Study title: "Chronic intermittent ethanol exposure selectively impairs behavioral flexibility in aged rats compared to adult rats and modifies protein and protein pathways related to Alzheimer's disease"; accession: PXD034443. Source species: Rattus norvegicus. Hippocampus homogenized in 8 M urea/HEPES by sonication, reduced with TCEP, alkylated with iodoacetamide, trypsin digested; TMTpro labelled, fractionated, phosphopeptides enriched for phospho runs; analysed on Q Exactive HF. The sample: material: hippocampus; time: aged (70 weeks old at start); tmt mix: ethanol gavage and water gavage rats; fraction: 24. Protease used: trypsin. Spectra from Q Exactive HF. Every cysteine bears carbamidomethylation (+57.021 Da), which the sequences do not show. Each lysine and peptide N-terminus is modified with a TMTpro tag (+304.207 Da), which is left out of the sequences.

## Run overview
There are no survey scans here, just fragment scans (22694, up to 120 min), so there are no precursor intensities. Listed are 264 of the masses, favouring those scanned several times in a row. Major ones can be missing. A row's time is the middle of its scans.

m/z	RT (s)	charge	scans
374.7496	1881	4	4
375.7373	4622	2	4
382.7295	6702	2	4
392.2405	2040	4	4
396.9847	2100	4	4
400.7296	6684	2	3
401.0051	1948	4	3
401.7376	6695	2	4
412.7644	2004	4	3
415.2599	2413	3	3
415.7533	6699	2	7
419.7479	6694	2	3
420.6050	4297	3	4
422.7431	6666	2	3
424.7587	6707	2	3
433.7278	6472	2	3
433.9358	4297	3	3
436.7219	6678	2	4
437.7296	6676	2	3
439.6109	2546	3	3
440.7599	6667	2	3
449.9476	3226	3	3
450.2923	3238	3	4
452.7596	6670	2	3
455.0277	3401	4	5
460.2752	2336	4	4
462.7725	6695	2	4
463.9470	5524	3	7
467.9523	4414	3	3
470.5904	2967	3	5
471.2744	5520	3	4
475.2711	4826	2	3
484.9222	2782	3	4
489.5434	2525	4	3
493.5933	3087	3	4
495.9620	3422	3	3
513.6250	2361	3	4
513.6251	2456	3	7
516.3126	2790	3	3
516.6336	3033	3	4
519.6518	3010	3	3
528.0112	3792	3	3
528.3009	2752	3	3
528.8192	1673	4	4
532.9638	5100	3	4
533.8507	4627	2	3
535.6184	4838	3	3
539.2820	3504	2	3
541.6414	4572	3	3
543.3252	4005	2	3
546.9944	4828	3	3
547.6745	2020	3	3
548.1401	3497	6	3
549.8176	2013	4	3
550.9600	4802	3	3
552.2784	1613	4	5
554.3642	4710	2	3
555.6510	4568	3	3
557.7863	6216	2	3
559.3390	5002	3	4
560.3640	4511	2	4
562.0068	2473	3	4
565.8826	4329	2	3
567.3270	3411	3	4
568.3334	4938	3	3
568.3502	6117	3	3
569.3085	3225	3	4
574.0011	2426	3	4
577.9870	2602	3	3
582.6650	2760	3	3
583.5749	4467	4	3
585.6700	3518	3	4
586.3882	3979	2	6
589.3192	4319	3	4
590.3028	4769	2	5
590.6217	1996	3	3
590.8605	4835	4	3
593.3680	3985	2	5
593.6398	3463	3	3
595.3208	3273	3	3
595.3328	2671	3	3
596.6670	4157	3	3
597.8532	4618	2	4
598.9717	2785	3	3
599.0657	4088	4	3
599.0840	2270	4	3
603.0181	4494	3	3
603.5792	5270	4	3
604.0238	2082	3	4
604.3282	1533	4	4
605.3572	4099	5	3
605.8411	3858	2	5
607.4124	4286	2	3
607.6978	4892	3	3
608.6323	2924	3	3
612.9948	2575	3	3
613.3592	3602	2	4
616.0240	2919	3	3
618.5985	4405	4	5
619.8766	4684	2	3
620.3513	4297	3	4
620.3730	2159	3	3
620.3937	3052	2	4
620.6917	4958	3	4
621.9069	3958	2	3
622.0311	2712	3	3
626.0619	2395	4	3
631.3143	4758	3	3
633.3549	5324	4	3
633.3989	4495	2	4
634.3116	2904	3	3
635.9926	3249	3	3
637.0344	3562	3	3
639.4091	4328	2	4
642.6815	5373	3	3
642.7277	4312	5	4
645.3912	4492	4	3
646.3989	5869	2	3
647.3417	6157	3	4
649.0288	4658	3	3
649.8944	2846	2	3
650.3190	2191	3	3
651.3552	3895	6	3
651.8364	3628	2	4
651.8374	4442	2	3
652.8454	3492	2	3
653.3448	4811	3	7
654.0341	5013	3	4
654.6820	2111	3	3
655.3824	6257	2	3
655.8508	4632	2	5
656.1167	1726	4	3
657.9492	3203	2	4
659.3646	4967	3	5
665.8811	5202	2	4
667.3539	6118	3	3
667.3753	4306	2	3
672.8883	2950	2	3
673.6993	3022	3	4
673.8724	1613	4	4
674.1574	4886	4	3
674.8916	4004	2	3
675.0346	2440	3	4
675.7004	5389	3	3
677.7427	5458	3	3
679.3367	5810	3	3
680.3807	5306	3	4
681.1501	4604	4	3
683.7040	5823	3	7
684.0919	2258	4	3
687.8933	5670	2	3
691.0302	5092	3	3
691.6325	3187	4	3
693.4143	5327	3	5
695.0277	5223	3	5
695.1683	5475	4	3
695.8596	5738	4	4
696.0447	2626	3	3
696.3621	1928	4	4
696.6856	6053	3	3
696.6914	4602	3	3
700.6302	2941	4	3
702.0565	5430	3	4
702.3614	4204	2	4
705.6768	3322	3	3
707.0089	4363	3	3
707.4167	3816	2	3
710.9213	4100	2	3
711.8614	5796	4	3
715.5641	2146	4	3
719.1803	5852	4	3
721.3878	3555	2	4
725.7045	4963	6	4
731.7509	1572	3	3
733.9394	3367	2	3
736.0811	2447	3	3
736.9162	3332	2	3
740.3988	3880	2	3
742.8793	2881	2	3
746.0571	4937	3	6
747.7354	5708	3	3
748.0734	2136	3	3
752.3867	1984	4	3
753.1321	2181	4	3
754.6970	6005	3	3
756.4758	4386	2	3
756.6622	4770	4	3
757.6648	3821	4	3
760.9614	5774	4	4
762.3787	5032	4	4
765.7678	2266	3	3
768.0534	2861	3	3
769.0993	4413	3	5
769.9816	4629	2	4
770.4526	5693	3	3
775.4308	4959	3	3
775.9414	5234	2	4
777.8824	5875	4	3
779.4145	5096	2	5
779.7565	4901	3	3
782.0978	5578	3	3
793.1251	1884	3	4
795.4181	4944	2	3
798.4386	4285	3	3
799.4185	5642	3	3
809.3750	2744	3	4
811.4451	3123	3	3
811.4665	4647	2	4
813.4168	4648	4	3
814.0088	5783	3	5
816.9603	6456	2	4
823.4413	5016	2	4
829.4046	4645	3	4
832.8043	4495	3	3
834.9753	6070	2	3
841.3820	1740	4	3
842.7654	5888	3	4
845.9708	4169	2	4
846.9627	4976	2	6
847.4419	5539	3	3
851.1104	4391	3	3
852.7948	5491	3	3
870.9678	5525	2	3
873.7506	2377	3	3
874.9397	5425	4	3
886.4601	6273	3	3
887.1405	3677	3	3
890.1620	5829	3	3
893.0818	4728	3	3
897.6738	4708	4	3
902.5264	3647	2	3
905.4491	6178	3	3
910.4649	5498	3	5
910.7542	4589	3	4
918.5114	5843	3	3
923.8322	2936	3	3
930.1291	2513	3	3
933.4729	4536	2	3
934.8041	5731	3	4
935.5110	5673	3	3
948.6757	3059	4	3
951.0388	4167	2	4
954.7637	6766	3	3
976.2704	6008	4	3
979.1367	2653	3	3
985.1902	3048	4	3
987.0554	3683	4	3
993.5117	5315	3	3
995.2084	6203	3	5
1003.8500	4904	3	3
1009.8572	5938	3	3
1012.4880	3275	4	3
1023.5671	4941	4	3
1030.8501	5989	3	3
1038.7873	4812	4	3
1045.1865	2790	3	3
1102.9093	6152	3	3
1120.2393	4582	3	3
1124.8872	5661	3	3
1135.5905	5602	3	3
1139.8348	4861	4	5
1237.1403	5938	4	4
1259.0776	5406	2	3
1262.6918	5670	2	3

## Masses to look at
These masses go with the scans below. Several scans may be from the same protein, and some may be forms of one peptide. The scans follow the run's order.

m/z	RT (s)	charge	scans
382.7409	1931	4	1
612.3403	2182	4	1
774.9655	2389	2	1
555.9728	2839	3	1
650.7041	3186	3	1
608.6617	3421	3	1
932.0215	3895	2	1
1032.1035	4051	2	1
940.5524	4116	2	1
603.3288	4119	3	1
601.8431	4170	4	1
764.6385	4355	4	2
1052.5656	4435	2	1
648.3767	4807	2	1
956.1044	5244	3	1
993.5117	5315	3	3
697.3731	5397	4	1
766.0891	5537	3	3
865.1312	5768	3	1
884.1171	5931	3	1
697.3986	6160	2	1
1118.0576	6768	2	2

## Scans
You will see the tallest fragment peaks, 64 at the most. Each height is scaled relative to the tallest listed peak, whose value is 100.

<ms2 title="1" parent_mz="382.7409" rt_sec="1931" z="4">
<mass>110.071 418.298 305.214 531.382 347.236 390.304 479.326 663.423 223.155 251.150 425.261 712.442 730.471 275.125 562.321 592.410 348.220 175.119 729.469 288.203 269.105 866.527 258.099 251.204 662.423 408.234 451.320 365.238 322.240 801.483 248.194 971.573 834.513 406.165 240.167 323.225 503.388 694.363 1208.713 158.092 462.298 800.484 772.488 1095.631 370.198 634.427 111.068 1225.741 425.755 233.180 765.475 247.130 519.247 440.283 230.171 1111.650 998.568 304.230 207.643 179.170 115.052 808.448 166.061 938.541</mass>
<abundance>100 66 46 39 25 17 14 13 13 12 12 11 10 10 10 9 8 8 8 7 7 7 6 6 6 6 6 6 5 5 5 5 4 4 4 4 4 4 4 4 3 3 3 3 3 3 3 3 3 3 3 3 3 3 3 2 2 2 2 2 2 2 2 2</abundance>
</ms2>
Sequence: LIMTQVSK
Confidence in the match: 0.95
Next best: none close
Source protein: Glypican-3 (Gpc3, P13265)
Peaks accounted for:
305.21  intact tag
390.30  a1
418.30  b1
451.32  y1
503.39  a2
531.38  b2
634.43  a3
662.42  b3
765.48  y4
866.53  y5

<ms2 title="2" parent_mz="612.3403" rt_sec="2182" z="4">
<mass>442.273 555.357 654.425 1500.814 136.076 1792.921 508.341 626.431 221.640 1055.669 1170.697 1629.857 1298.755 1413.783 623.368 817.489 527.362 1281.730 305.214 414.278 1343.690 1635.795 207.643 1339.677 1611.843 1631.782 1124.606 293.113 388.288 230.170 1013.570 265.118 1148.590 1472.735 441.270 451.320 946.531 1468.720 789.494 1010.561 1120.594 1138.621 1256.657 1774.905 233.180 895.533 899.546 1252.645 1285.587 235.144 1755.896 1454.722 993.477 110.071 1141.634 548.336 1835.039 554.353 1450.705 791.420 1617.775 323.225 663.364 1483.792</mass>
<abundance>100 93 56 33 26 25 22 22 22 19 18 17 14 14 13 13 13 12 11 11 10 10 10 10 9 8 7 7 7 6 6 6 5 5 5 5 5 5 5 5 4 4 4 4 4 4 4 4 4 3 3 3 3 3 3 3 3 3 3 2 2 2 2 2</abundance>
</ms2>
Sequence: HLVYESDQDKDGK
Confidence in the match: 0.99
Next best: none close
Source protein: Calumenin (Calu, O35783)
Peaks accounted for:
110.07  imm H
136.08  imm Y
221.64  b1++
265.12  int YE-CO
293.11  int YE
305.21  intact tag
414.28  a1
442.27  b1
451.32  y1
508.34  y2
527.36  a2
548.34  int DK
555.36  b2
623.37  y3
626.43  a3
654.43  b3
663.36  int DKD
789.49  a4
791.42  int DQDK
817.49  b4
946.53  b5
1055.67  y4
1120.59  a7
1148.59  b7
1170.70  y5
1281.73  y6-NH3
1298.76  y6
1413.78  y7
1483.79  y8-NH3
1500.81  y8
1611.84  y9-H2O
1629.86  y9
1774.91  y10-H2O
1792.92  y10

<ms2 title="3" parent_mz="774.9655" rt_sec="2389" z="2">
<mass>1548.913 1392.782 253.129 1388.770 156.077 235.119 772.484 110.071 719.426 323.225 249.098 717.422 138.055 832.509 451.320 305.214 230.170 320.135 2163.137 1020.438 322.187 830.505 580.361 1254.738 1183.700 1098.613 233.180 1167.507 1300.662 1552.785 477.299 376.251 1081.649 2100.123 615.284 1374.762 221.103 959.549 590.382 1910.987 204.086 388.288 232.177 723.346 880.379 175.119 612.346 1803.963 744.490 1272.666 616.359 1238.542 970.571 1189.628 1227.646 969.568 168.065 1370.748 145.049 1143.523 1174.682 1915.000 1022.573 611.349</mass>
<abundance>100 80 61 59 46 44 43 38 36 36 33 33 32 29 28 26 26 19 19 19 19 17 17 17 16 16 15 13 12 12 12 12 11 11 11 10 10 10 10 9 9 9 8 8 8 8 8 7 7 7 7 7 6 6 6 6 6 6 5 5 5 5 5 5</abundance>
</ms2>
Sequence: ATIEIHEK
Confidence in the match: 0.99
Next best: none close
Source protein: Neural cell adhesion molecule L1-like protein (Chl1, M0RC17)
Peaks accounted for:
110.07  imm H
305.21  intact tag
376.25  b1
451.32  y1
477.30  b2
580.36  y2
590.38  b3
717.42  y3
719.43  b4
830.51  y4
832.51  b5
959.55  y5
969.57  b6
970.57  b6 M+1
1098.61  b7

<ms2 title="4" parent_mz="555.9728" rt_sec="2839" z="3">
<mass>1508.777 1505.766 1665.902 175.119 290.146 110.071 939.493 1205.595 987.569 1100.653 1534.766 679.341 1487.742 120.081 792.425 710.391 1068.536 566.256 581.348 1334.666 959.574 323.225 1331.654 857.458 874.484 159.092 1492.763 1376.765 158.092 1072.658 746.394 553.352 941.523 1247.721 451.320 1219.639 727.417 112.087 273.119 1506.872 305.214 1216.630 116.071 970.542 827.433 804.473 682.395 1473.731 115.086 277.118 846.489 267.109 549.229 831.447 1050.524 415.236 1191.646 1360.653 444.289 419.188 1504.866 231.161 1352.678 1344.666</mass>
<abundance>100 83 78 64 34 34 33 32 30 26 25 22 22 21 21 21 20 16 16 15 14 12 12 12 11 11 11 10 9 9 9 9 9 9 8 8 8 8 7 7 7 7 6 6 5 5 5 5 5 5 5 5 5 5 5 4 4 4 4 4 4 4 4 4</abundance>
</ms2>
Sequence: RHEFLIFEDR
Confidence in the match: 0.99
Next best: none close
Source protein: Uridine 5'-monophosphate synthase (Umps, A0ABK0M2N2)
Peaks accounted for:
110.07  imm H
112.09  imm R-NH3
120.08  imm F
158.09  y1-NH3
175.12  y1
231.16  b1++
267.11  int HE
273.12  y2-NH3
277.12  int EF
290.15  y2
305.21  intact tag
419.19  y3
549.23  y4-NH3
566.26  y4
581.35  b2-NH3
679.34  y5
710.39  b3-NH3
727.42  b3
746.39  b9++
792.43  y6
846.49  a4
857.46  b4-NH3
874.48  b4
939.49  y7
959.57  a5
970.54  b5-NH3
987.57  b5
1050.52  y8-H2O
1068.54  y8
1072.66  a6
1100.65  b6
1205.60  y9
1247.72  b7
1376.77  b8
1665.90  precursor

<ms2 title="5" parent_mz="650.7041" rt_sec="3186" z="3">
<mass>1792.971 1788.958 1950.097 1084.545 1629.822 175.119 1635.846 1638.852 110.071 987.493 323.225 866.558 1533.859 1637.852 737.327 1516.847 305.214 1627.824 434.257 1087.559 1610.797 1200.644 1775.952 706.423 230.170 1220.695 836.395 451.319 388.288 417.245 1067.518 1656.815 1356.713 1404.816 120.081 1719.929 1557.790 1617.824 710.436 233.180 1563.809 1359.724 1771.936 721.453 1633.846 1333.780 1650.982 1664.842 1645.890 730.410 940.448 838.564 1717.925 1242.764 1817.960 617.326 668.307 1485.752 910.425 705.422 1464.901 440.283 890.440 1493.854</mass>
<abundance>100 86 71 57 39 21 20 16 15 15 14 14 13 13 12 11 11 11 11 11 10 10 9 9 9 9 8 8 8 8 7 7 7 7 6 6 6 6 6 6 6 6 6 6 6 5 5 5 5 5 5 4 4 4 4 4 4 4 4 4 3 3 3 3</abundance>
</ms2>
Sequence: EKPPCLAELER
Confidence in the match: 0.99
Next best: none close
Source protein: SPARC/osteonectin, cwcv and kazal like domains proteoglycan 2 (Spock2, A0ABK0M3A9)
Peaks accounted for:
175.12  y1
305.21  intact tag
417.25  y3
434.26  b1
617.33  y5
668.31  int PPCLAE
730.41  y6
838.56  a2
866.56  b2
890.44  y7
987.49  y8
1067.52  y9-NH3
1084.55  y9
1220.70  b5
1333.78  b6
1404.82  b7
1516.85  y10
1533.86  b8
1950.10  precursor

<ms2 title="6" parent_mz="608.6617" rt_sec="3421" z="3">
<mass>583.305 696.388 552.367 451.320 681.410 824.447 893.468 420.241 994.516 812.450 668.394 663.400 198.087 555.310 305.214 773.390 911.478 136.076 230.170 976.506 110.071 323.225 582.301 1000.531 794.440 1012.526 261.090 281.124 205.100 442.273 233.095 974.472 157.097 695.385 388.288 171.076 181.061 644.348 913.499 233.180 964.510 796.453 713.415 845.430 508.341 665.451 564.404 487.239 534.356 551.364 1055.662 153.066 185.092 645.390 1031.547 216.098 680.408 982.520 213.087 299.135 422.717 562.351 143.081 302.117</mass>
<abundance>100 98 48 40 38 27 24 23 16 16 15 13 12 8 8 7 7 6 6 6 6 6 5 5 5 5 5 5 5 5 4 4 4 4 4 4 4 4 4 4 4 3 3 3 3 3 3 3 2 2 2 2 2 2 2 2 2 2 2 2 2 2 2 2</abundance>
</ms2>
Sequence: DYIQSTMETK
Confidence in the match: 0.99
Next best: none close
Source protein: non-specific serine/threonine protein kinase (Tp53rka, A6JXF6)
Peaks accounted for:
136.08  imm Y
198.09  int QS-H2O
205.10  int TM-CO
216.10  int QS
233.10  int TM
261.09  int ME
305.21  intact tag
420.24  b1
451.32  y1
534.36  y2-H2O
552.37  y2
555.31  a2
583.31  b2
663.40  y3-H2O
668.39  a3
681.41  y3
696.39  b3
794.44  y4-H2O
796.45  a4
812.45  y4
824.45  b4
893.47  b5-H2O
911.48  b5
913.50  y5
982.52  y6-H2O
994.52  b6-H2O
1000.53  y6
1012.53  b6

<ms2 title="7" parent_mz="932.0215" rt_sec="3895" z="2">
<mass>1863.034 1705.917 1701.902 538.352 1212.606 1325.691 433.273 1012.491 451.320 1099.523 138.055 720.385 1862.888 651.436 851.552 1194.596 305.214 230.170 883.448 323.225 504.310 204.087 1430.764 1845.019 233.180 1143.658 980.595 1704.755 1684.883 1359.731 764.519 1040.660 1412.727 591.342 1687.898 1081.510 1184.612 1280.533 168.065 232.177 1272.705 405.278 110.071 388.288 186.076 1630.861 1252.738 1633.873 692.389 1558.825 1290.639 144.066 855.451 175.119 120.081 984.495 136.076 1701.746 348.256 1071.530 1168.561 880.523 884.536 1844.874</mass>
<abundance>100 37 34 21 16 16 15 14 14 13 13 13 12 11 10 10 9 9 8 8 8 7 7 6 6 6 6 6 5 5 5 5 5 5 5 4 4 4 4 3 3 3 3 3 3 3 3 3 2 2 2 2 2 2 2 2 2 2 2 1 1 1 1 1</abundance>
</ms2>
Sequence: QASEYESLISK
Confidence in the match: 0.99
Next best: none close
Source protein: Coiled coil domain containing 88A (Ccdc88a, A0ABK0LW68)
Peaks accounted for:
136.08  imm Y
305.21  intact tag
405.28  a1
433.27  b1
451.32  y1
504.31  b2
538.35  y2
591.34  b3
651.44  y3
692.39  a4
720.39  b4
764.52  y4
851.55  y5
855.45  a5
883.45  b5
980.60  y6
984.50  a6
1012.49  b6
1071.53  a7
1081.51  b7-H2O
1099.52  b7
1143.66  y7
1184.61  a8
1194.60  b8-H2O
1212.61  b8
1272.71  y8
1325.69  b9
1359.73  y9
1412.73  b10
1430.76  y10
1863.03  precursor

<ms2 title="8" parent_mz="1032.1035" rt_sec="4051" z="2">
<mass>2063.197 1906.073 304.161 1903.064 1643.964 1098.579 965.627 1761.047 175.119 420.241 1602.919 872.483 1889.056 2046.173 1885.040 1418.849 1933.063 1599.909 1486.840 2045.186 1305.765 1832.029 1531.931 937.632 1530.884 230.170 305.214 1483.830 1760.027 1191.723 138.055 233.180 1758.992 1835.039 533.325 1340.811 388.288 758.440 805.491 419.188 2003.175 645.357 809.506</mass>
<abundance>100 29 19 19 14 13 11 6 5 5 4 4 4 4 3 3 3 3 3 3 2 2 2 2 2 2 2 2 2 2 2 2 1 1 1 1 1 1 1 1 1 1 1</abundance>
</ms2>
Sequence: DLKPENLLLDER
Confidence in the match: 0.90
Next best: DIKPENLLLDER (prob. 0.05)
Mass alone cannot separate the I and L versions.
Source protein: BR serine/threonine kinase 2 (Brsk2, A0A8I6ABA6) (or a close relative)
Peaks accounted for under the best match:
175.12  y1
304.16  y2
305.21  intact tag
419.19  y3
420.24  b1
533.33  b2
645.36  y5
758.44  y6
872.48  y7
937.63  a3
965.63  b3
1098.58  y9
1191.72  b5
1305.77  b6
1418.85  b7
1530.88  y10
1531.93  b8
1643.96  y11
2063.20  precursor

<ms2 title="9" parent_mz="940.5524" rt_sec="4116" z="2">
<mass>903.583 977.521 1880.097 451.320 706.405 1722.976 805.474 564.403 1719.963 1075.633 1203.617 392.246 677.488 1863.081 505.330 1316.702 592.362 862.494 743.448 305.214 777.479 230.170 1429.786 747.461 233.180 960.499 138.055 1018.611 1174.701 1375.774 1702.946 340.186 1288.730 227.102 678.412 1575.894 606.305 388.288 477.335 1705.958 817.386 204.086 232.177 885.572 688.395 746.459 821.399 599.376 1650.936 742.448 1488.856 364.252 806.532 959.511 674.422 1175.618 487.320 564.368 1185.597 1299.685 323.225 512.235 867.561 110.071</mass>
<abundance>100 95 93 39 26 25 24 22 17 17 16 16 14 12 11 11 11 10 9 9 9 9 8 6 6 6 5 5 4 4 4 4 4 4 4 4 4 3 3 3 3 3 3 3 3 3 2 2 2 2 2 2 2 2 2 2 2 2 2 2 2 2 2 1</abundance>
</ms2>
Sequence: SLSNVGDPEIIK
Confidence in the match: 0.99
Next best: none close
Source protein: Nardilysin (Nrdc, P47245)
Peaks accounted for:
227.10  int PE
305.21  intact tag
340.19  int PEI
364.25  a1
392.25  b1
451.32  y1
477.34  a2
487.32  b2-H2O
505.33  b2
564.37  a3
564.40  y2
592.36  b3
677.49  y3
678.41  a4
688.40  y10++
706.41  b4
777.48  a5
805.47  b5
806.53  y4
862.49  b6
885.57  y5-H2O
903.58  y5
959.51  b7-H2O
960.50  b7-NH3
977.52  b7
1018.61  y6
1075.63  y7
1174.70  y8
1175.62  a9
1185.60  b9-H2O
1203.62  b9
1299.69  b10-NH3
1316.70  b10
1375.77  y10
1429.79  b11
1488.86  y11
1880.10  precursor

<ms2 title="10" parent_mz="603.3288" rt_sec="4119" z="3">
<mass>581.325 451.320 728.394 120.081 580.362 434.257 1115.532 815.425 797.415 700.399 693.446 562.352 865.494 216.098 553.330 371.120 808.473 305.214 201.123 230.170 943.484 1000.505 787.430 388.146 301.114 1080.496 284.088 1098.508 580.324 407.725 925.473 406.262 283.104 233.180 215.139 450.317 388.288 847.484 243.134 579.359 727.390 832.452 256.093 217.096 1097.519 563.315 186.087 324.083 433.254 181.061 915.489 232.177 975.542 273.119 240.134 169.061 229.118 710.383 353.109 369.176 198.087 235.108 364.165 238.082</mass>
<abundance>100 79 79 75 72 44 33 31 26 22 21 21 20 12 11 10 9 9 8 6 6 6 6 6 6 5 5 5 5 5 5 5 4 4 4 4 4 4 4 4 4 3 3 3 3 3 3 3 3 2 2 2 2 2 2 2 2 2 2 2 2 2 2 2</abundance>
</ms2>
Sequence: EFFSQGDLEK
Confidence in the match: 0.99
Next best: none close
Source protein: cGMP-dependent 3',5'-cyclic phosphodiesterase (Pde2a, Q01062)
Peaks accounted for:
120.08  imm F
186.09  int QG
198.09  int SQ-H2O
201.12  int DL-CO
215.14  int LE-CO
216.10  int SQ
217.10  int FS-H2O
229.12  int DL
235.11  int FS
243.13  int LE
273.12  int SQG
301.11  int QGD
305.21  intact tag
388.15  int SQGD
406.26  a1
433.25  y5++
434.26  b1
451.32  y1
553.33  a2
562.35  y2-H2O
563.32  b2-H2O
580.36  y2
581.33  b2
693.45  y3
700.40  a3
710.38  b3-H2O
728.39  b3
787.43  a4
797.42  b4-H2O
808.47  y4
815.43  b4
847.48  y5-H2O
865.49  y5
915.49  a5
925.47  b5-H2O
943.48  b5
975.54  y6-H2O
1000.51  b6
1097.52  b7-H2O
1098.51  b7-NH3
1115.53  b7

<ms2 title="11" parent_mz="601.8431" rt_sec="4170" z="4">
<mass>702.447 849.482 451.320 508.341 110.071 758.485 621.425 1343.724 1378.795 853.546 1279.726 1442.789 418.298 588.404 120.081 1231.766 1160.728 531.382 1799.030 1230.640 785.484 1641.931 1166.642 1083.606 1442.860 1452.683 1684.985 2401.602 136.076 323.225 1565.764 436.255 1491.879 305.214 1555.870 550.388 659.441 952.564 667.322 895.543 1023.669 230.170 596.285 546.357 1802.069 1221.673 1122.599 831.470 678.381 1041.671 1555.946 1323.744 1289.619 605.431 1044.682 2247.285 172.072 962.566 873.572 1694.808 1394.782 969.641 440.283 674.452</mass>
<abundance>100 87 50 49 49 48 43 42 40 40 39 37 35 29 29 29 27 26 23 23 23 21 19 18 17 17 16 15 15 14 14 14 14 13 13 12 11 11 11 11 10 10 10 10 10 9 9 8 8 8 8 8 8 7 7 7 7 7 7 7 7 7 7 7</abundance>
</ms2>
Sequence: LLGNM[+15.9949]IVIM[+15.9949]MGHHLGK
Confidence in the match: 0.90
Next best: LLGNM[+15.9949]IVIMM[+15.9949]GHHLGK (prob. 0.05)
These differ only in where the modification sits.
Source protein: a variant or close relative of Hemoglobin subunit beta-1 (Hbb, P02091)
Peaks accounted for under the best match:
110.07  imm H
172.07  int GN
305.21  intact tag
418.30  b1
451.32  y1
508.34  y2
531.38  b2
588.40  b3
621.43  y3
674.45  a4
702.45  b4
758.49  y4
785.48  b5-CH4SO
831.47  b5-H2O
849.48  b5
895.54  y5
952.56  y6
962.57  b6
1083.61  y7
1166.64  y8-CH4SO
1230.64  y8
1279.73  y9-CH4SO
1343.72  y9
1378.80  y10-CH4SO
1442.79  y10
1491.88  y11-CH4SO
1555.87  y11

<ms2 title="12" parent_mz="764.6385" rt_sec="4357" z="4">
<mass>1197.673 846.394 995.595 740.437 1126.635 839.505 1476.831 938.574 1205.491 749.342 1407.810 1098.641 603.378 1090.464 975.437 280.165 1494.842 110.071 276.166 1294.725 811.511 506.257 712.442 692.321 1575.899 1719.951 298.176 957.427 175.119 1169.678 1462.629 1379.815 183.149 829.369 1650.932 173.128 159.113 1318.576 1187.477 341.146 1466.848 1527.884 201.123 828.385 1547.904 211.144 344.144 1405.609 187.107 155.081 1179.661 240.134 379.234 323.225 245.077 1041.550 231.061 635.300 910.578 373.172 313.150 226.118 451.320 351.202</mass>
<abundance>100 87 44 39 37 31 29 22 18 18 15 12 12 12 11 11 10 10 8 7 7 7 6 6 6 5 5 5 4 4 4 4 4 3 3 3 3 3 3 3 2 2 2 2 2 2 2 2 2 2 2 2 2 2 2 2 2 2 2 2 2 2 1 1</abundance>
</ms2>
Sequence: LGQHVVGMAPLSVGSLDDEPGGETETR
Confidence in the match: 0.99
Next best: none close
Source protein: Elongation factor Ts, mitochondrial (Tsfm, Q9QYU2)
Peaks accounted for:
110.07  imm H
155.08  int PG
159.11  int SV-CO
173.13  int LS-CO
175.12  y1
183.15  int PL-CO
187.11  int SV
201.12  int LS
211.14  int PL
231.06  int DD
245.08  int DE
276.17  y2
280.17  int PLS-H2O
298.18  int PLS
341.15  int EPGG
344.14  int LDD
373.17  int GSLD
506.26  y4
603.38  b3
635.30  y5
692.32  y6
712.44  a4
740.44  b4
749.34  y7
811.51  a5
828.39  y8-H2O
829.37  y8-NH3
839.51  b5
846.39  y8
910.58  a6
938.57  b6
957.43  y9-H2O
975.44  y9
995.60  b7
1090.46  y10
1098.64  a8
1126.64  b8
1169.68  a9
1179.66  b9-H2O
1187.48  y11-H2O
1197.67  b9
1205.49  y11
1294.73  b10
1318.58  y12
1379.82  a11
1405.61  y13
1407.81  b11
1462.63  y14
1466.85  a12
1476.83  b12-H2O
1494.84  b12
1575.90  b13-H2O
1650.93  b14
1719.95  b15-H2O

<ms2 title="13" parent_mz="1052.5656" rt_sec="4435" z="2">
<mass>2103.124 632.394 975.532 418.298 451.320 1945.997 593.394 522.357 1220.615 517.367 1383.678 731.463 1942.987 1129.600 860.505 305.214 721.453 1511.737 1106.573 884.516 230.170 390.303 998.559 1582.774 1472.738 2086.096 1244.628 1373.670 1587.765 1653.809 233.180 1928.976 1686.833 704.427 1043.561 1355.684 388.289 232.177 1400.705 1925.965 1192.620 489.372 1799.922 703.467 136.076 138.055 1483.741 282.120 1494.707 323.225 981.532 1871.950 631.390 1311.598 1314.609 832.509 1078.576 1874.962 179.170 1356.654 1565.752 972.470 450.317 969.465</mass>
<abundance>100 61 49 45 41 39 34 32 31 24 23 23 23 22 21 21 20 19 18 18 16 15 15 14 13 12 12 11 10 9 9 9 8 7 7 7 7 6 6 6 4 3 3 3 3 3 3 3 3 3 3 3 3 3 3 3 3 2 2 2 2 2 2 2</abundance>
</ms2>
Sequence: LVDVEDMNYQAAK
Confidence in the match: 0.99
Next best: none close
Source protein: Long-chain-fatty-acid--CoA ligase 1 (Acsl1, P18163)
Peaks accounted for:
136.08  imm Y
305.21  intact tag
390.30  a1
418.30  b1
451.32  y1
489.37  a2
517.37  b2
522.36  y2
593.39  y3
632.39  b3
703.47  a4
704.43  y4-NH3
721.45  y4
731.46  b4
832.51  a5
860.51  b5
884.52  y5
975.53  b6
981.53  y6-NH3
998.56  y6
1043.56  precursor-H2O++
1078.58  a7
1106.57  b7
1129.60  y7
1192.62  a8
1220.62  b8
1244.63  y8
1355.68  a9
1356.65  y9-NH3
1373.67  y9
1383.68  b9
1472.74  y10
1483.74  a10
1494.71  b10-NH3
1511.74  b10
1565.75  b11-NH3
1582.77  b11
1587.77  y11
1653.81  b12
1686.83  y12

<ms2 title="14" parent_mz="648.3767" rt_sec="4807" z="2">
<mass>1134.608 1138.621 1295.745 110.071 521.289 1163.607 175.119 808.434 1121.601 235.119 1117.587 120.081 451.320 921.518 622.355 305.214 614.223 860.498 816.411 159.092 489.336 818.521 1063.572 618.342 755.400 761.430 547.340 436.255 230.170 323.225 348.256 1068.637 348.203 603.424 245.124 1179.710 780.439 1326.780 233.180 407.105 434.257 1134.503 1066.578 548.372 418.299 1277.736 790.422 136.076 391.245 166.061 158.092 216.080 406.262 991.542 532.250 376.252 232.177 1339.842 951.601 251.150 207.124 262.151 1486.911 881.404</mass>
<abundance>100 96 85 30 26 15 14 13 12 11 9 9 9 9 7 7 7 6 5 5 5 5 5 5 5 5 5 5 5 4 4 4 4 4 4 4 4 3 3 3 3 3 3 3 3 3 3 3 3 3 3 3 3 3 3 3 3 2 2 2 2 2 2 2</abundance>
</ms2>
Sequence: MVSWIISR
Confidence in the match: 0.90
Next best: none close
Source protein: Receptor expression-enhancing protein (Reep2, Q0VGJ9)
Peaks accounted for:
158.09  y1-NH3
159.09  imm W
175.12  y1
245.12  y2-NH3
262.15  y2
305.21  intact tag
436.26  b1
622.36  b3
761.43  y6
780.44  a4
790.42  b4-H2O
808.43  b4
860.50  y7
921.52  b5
1295.75  precursor

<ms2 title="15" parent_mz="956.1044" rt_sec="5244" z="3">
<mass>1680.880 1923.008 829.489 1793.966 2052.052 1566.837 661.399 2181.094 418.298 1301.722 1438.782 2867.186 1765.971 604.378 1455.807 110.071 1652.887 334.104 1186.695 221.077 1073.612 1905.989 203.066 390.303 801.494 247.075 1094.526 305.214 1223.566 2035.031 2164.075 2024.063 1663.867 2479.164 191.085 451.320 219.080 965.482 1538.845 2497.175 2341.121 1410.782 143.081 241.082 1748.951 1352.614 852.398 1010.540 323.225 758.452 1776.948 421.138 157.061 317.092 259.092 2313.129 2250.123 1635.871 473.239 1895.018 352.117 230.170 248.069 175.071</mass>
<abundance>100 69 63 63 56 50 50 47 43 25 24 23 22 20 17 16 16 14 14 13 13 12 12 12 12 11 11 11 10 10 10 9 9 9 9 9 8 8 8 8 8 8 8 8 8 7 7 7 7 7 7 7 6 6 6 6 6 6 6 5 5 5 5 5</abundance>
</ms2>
Sequence: IWGPAPFIDHQNIEEECSSMDS
Confidence in the match: 0.99
Next best: none close
Source protein: WD repeat-containing protein 26 (Wdr26, F1LTR1)
Peaks accounted for:
110.07  imm H
157.06  int SS-H2O
175.07  int SS
191.09  int SM-CO
203.07  y2-H2O
219.08  int SM
221.08  y2
241.08  int EE-H2O
247.08  int MD
248.07  int CS
259.09  int EE
305.21  intact tag
334.10  y3-H2O
352.12  y3
390.30  a1
418.30  b1
421.14  y4-H2O
473.24  int PFID
604.38  b2
661.40  b3
758.45  b4
801.49  a5
829.49  b5
1073.61  b7
1186.70  b8
1301.72  b9
1410.78  a10
1438.78  b10
1538.85  a11
1566.84  b11
1652.89  a12
1663.87  b12-NH3
1680.88  b12
1765.97  a13
1776.95  b13-NH3
1793.97  b13
1895.02  a14
1905.99  b14-NH3
1923.01  b14
2024.06  a15
2035.03  b15-NH3
2052.05  b15
2164.08  b16-NH3
2181.09  b16
2313.13  a17
2341.12  b17
2497.18  b19-H2O

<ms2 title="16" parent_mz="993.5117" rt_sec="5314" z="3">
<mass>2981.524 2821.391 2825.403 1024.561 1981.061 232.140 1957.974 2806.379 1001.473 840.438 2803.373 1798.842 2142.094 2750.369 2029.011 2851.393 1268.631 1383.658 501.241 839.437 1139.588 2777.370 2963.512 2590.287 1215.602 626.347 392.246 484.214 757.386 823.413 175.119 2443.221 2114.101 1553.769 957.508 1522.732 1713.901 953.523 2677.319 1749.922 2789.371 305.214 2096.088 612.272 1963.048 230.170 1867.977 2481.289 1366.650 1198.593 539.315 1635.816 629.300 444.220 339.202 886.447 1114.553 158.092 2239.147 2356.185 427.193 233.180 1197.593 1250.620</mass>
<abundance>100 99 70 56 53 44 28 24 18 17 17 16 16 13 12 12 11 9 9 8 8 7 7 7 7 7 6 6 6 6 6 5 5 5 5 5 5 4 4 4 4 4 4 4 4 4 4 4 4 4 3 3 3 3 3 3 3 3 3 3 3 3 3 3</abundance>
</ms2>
Sequence: SFSMQDLTLIRDEDALPLQGPDGR
Confidence in the match: 0.90
Next best: none close
Source protein: Receptor expression-enhancing protein (Reep2, Q0VGJ9)
Peaks accounted for:
158.09  y1-NH3
175.12  y1
232.14  y2
305.21  intact tag
392.25  b1
427.19  y4-NH3
444.22  y4
484.21  y5-NH3
501.24  y5
539.32  b2
612.27  y6-NH3
626.35  b3
629.30  y6
757.39  b4
839.44  y8

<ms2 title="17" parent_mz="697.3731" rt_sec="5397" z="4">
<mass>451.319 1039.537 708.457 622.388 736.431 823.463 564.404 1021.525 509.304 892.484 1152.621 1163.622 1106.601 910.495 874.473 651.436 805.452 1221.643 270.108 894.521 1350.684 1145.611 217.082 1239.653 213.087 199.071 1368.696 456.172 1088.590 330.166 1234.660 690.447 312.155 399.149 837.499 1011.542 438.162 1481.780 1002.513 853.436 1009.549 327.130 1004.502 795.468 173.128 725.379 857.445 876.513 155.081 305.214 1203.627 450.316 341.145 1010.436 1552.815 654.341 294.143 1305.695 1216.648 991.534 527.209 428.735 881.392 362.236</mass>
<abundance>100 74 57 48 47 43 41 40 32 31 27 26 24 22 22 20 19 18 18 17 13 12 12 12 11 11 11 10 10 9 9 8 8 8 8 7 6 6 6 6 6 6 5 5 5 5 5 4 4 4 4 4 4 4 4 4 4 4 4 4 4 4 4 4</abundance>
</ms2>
Sequence: GFLNSSELSELAAGPDGEGSLK
Confidence in the match: 0.99
Next best: none close
Source protein: Elongation factor Ts, mitochondrial (Tsfm, Q9QYU2)
Peaks accounted for:
155.08  int GP
199.07  int SE-H2O
213.09  int PD
217.08  int SE
270.11  int GPD
305.21  intact tag
312.16  int SEL-H2O
327.13  int GPDG
330.17  int SEL
341.15  int AGPD
362.24  b1
399.15  int PDGE
451.32  y1
456.17  int PDGEG
509.30  b2
564.40  y2
622.39  b3
651.44  y3
690.45  y4-H2O
708.46  y4
736.43  b4
795.47  a5
805.45  b5-H2O
823.46  b5
837.50  y5
874.47  y15++
876.51  y6-H2O
892.48  b6-H2O
894.52  y6
910.50  b6
991.53  y7-H2O
1009.55  y7
1011.54  a7
1021.53  b7-H2O
1039.54  b7
1088.59  y8-H2O
1106.60  y8
1145.61  y9-H2O
1152.62  b8
1163.62  y9
1216.65  y10-H2O
1221.64  b9-H2O
1234.66  y10
1239.65  b9
1305.70  y11
1350.68  b10-H2O
1368.70  b10
1481.78  b11
1552.82  b12

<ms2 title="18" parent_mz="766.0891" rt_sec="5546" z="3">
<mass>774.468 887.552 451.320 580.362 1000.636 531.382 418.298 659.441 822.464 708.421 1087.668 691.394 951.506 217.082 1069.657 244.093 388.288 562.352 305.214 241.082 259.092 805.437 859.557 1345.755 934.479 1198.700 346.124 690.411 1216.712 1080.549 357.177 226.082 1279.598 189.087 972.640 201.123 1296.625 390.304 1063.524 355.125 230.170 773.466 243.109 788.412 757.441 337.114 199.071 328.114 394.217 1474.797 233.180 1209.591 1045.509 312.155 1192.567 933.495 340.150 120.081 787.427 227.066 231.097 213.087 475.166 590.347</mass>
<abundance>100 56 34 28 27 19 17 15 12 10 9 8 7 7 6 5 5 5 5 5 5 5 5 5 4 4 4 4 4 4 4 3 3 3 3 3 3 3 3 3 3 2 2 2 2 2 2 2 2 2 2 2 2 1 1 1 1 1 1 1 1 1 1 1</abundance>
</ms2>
Sequence: LLQDLLSEEENQEK
Confidence in the match: 0.99
Next best: none close
Source protein: BR serine/threonine kinase 2 (Brsk2, A0A8I6ABA6)
Peaks accounted for:
189.09  int SE-CO
199.07  int SE-H2O
201.12  int LS
217.08  int SE
231.10  int EE-CO
241.08  int EE-H2O
243.11  int NQ
244.09  int QD
259.09  int EE
305.21  intact tag
328.11  int SEE-H2O
346.12  int SEE
357.18  int LQD
390.30  a1
418.30  b1
451.32  y1
475.17  int SEEE
531.38  b2
562.35  y2-H2O
580.36  y2
659.44  b3
690.41  y3-H2O
691.39  y3-NH3
708.42  y3
757.44  b4-NH3
774.47  b4
805.44  y4-NH3
822.46  y4
859.56  a5
887.55  b5
933.50  y5-H2O
934.48  y5-NH3
951.51  y5
972.64  a6
1000.64  b6
1063.52  y6-NH3
1069.66  b7-H2O
1080.55  y6
1087.67  b7
1192.57  y7-NH3
1198.70  b8-H2O
1209.59  y7
1216.71  b8
1279.60  y8-NH3
1296.63  y8
1345.76  b9
1474.80  b10

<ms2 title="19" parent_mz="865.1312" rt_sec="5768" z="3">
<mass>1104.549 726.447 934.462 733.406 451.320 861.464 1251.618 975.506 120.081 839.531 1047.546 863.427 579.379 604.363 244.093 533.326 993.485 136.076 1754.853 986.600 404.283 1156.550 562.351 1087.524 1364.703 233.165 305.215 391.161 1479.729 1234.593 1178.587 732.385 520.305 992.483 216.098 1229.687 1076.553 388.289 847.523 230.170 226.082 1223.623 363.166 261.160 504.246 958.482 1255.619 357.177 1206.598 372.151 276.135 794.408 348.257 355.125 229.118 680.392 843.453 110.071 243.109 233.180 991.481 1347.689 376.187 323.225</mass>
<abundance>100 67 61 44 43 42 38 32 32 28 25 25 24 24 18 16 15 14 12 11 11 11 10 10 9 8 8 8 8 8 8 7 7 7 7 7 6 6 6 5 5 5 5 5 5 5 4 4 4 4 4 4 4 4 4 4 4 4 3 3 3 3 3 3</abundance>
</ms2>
Sequence: VEAEQNEFIDQFIFQK
Confidence in the match: 0.99
Next best: none close
Source protein: Intraflagellar transport 20 (Ift20, D3ZSV1)
Peaks accounted for:
120.08  imm F
216.10  int NE-CO
226.08  int NE-H2O
229.12  int ID
233.17  int FI-CO
243.11  int QN
244.09  int NE
261.16  int FI
276.14  int QF
305.22  intact tag
357.18  int IDQ
372.15  int EQN
376.19  int FID
391.16  int NEF
404.28  b1
451.32  y1
504.25  int NEFI
533.33  b2
562.35  y2-NH3
579.38  y2
604.36  b3
726.45  y3
733.41  b4
839.53  y4
843.45  b5-H2O
861.46  b5
958.48  b6-NH3
975.51  b6
986.60  y5
1076.55  a7
1087.52  b7-NH3
1104.55  b7
1223.62  a8
1229.69  y7
1234.59  b8-NH3
1251.62  b8
1364.70  b9
1479.73  b10
1754.85  b12

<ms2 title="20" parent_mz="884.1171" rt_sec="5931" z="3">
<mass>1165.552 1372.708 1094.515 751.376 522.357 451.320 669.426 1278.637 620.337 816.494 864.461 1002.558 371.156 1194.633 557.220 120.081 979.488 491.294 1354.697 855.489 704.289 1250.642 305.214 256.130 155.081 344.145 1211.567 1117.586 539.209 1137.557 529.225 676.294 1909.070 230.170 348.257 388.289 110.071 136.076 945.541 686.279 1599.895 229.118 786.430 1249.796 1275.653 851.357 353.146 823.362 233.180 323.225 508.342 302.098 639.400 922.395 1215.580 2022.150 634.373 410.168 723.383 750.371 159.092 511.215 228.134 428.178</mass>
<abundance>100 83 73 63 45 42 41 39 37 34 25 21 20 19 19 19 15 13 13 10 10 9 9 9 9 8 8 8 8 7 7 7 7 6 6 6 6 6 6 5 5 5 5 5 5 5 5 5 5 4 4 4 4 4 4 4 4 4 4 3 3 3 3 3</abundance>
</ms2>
Sequence: WEMLDDAIPGTDGEFFAK
Confidence in the match: 0.99
Next best: none close
Source protein: Protein turtle homolog B (Igsf9b, D3ZB51)
Peaks accounted for:
120.08  imm F
155.08  int PG
159.09  imm W
229.12  int LD
256.13  int PGT
302.10  int DDA
305.21  intact tag
344.15  int LDD
371.16  int PGTD
428.18  int PGTDG
451.32  y1
491.29  b1
522.36  y2
557.22  int PGTDGE
620.34  b2
669.43  y3
723.38  a3
751.38  b3
816.49  y4
864.46  b4
945.54  y5
979.49  b5
1002.56  y6
1094.52  b6
1117.59  y7
1137.56  a7
1165.55  b7
1250.64  a8
1275.65  y9
1278.64  b8
1354.70  y10-H2O
1372.71  y10

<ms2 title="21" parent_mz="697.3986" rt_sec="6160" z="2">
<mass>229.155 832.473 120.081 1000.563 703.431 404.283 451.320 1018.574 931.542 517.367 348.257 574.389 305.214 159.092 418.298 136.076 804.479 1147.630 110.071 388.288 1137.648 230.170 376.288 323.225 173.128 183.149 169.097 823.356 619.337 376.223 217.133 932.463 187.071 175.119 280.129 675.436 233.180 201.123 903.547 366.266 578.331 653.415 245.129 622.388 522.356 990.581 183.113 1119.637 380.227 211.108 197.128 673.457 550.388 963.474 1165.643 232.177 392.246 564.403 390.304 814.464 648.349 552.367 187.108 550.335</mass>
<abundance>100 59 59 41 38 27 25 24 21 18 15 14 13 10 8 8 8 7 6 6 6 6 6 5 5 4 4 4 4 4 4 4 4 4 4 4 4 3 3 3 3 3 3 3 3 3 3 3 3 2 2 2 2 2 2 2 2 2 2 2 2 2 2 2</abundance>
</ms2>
Sequence: VLGEEVSFPL
Confidence in the match: 0.99
Next best: none close
Source protein: cGMP-dependent 3',5'-cyclic phosphodiesterase (Pde2a, Q01062)
Peaks accounted for:
120.08  imm F
169.10  int VS-H2O
187.07  int GE
187.11  int VS
217.13  int FP-CO
229.16  y2
245.13  int FP
305.21  intact tag
376.22  y3
376.29  a1
404.28  b1
517.37  b2
574.39  b3
675.44  a4
703.43  b4
804.48  a5
814.46  b5-H2O
832.47  b5
903.55  a6
931.54  b6
990.58  a7
1000.56  b7-H2O
1018.57  b7
1137.65  a8
1147.63  b8-H2O
1165.64  b8

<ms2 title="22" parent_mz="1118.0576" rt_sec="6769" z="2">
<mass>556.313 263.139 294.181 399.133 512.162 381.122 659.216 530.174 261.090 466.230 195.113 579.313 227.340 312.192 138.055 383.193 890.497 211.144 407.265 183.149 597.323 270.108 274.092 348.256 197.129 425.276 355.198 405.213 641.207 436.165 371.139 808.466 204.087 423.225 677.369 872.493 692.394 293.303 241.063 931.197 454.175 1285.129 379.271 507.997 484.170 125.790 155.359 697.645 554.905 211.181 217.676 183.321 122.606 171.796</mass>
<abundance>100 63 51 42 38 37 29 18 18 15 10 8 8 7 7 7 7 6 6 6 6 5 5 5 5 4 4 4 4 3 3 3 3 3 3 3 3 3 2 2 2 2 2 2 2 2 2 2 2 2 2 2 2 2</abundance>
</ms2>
Sequence: none found

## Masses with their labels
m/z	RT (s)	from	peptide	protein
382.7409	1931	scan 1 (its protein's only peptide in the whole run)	LIMTQVSK	Gpc3 (rests on one peptide)
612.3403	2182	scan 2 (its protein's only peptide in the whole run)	HLVYESDQDKDGK	Calu (rests on one peptide)
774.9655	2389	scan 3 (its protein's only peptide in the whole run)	ATIEIHEK	Chl1 (rests on one peptide)
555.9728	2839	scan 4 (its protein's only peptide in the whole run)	RHEFLIFEDR	Umps (rests on one peptide)
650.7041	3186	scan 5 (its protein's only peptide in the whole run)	EKPPCLAELER	Spock2 (rests on one peptide)
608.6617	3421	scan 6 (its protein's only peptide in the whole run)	DYIQSTMETK	Tp53rka (rests on one peptide)
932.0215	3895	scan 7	QASEYESLISK	Ccdc88a
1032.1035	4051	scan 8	DLKPENLLLDER	Brsk2 (or a close relative)
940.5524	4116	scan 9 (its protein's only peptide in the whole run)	SLSNVGDPEIIK	Nrdc (rests on one peptide)
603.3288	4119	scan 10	EFFSQGDLEK	Pde2a
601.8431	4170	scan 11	LLGNM[+15.9949]IVIM[+15.9949]MGHHLGK (site uncertain)	a variant or close relative of Hbb
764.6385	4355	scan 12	LGQHVVGMAPLSVGSLDDEPGGETETR	Tsfm
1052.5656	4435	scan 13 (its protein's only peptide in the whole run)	LVDVEDMNYQAAK	Acsl1 (rests on one peptide)
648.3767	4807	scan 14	MVSWIISR	Reep2
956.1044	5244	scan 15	IWGPAPFIDHQNIEEECSSMDS	Wdr26
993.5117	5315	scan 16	SFSMQDLTLIRDEDALPLQGPDGR	Reep2
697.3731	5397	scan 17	GFLNSSELSELAAGPDGEGSLK	Tsfm
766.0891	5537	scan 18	LLQDLLSEEENQEK	Brsk2
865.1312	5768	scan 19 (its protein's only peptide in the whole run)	VEAEQNEFIDQFIFQK	Ift20 (rests on one peptide)
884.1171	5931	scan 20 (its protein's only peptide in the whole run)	WEMLDDAIPGTDGEFFAK	Igsf9b (rests on one peptide)
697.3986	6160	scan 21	VLGEEVSFPL	Pde2a
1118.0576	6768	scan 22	unassigned	-

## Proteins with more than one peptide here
- Scans 8 and 18: 2 peptides of BR serine/threonine kinase 2 (Brsk2, A0A8I6ABA6). These scans cover residues 142-153 and 319-332 of its 797 residues. 1 of the peptides could also come from a close relative.
- Scans 10 and 21: 2 peptides of cGMP-dependent 3',5'-cyclic phosphodiesterase (Pde2a, Q01062). These scans cover residues 270-279 and 817-826 of its 928 residues.
- Scans 12 and 17: 2 peptides of Elongation factor Ts, mitochondrial (Tsfm, Q9QYU2). These scans cover residues 161-182 and 255-281 of its 324 residues.
- Scans 14 and 16: 2 peptides of Receptor expression-enhancing protein (Reep2, Q0VGJ9). These scans cover residues 1-8 and 150-173 of its 254 residues.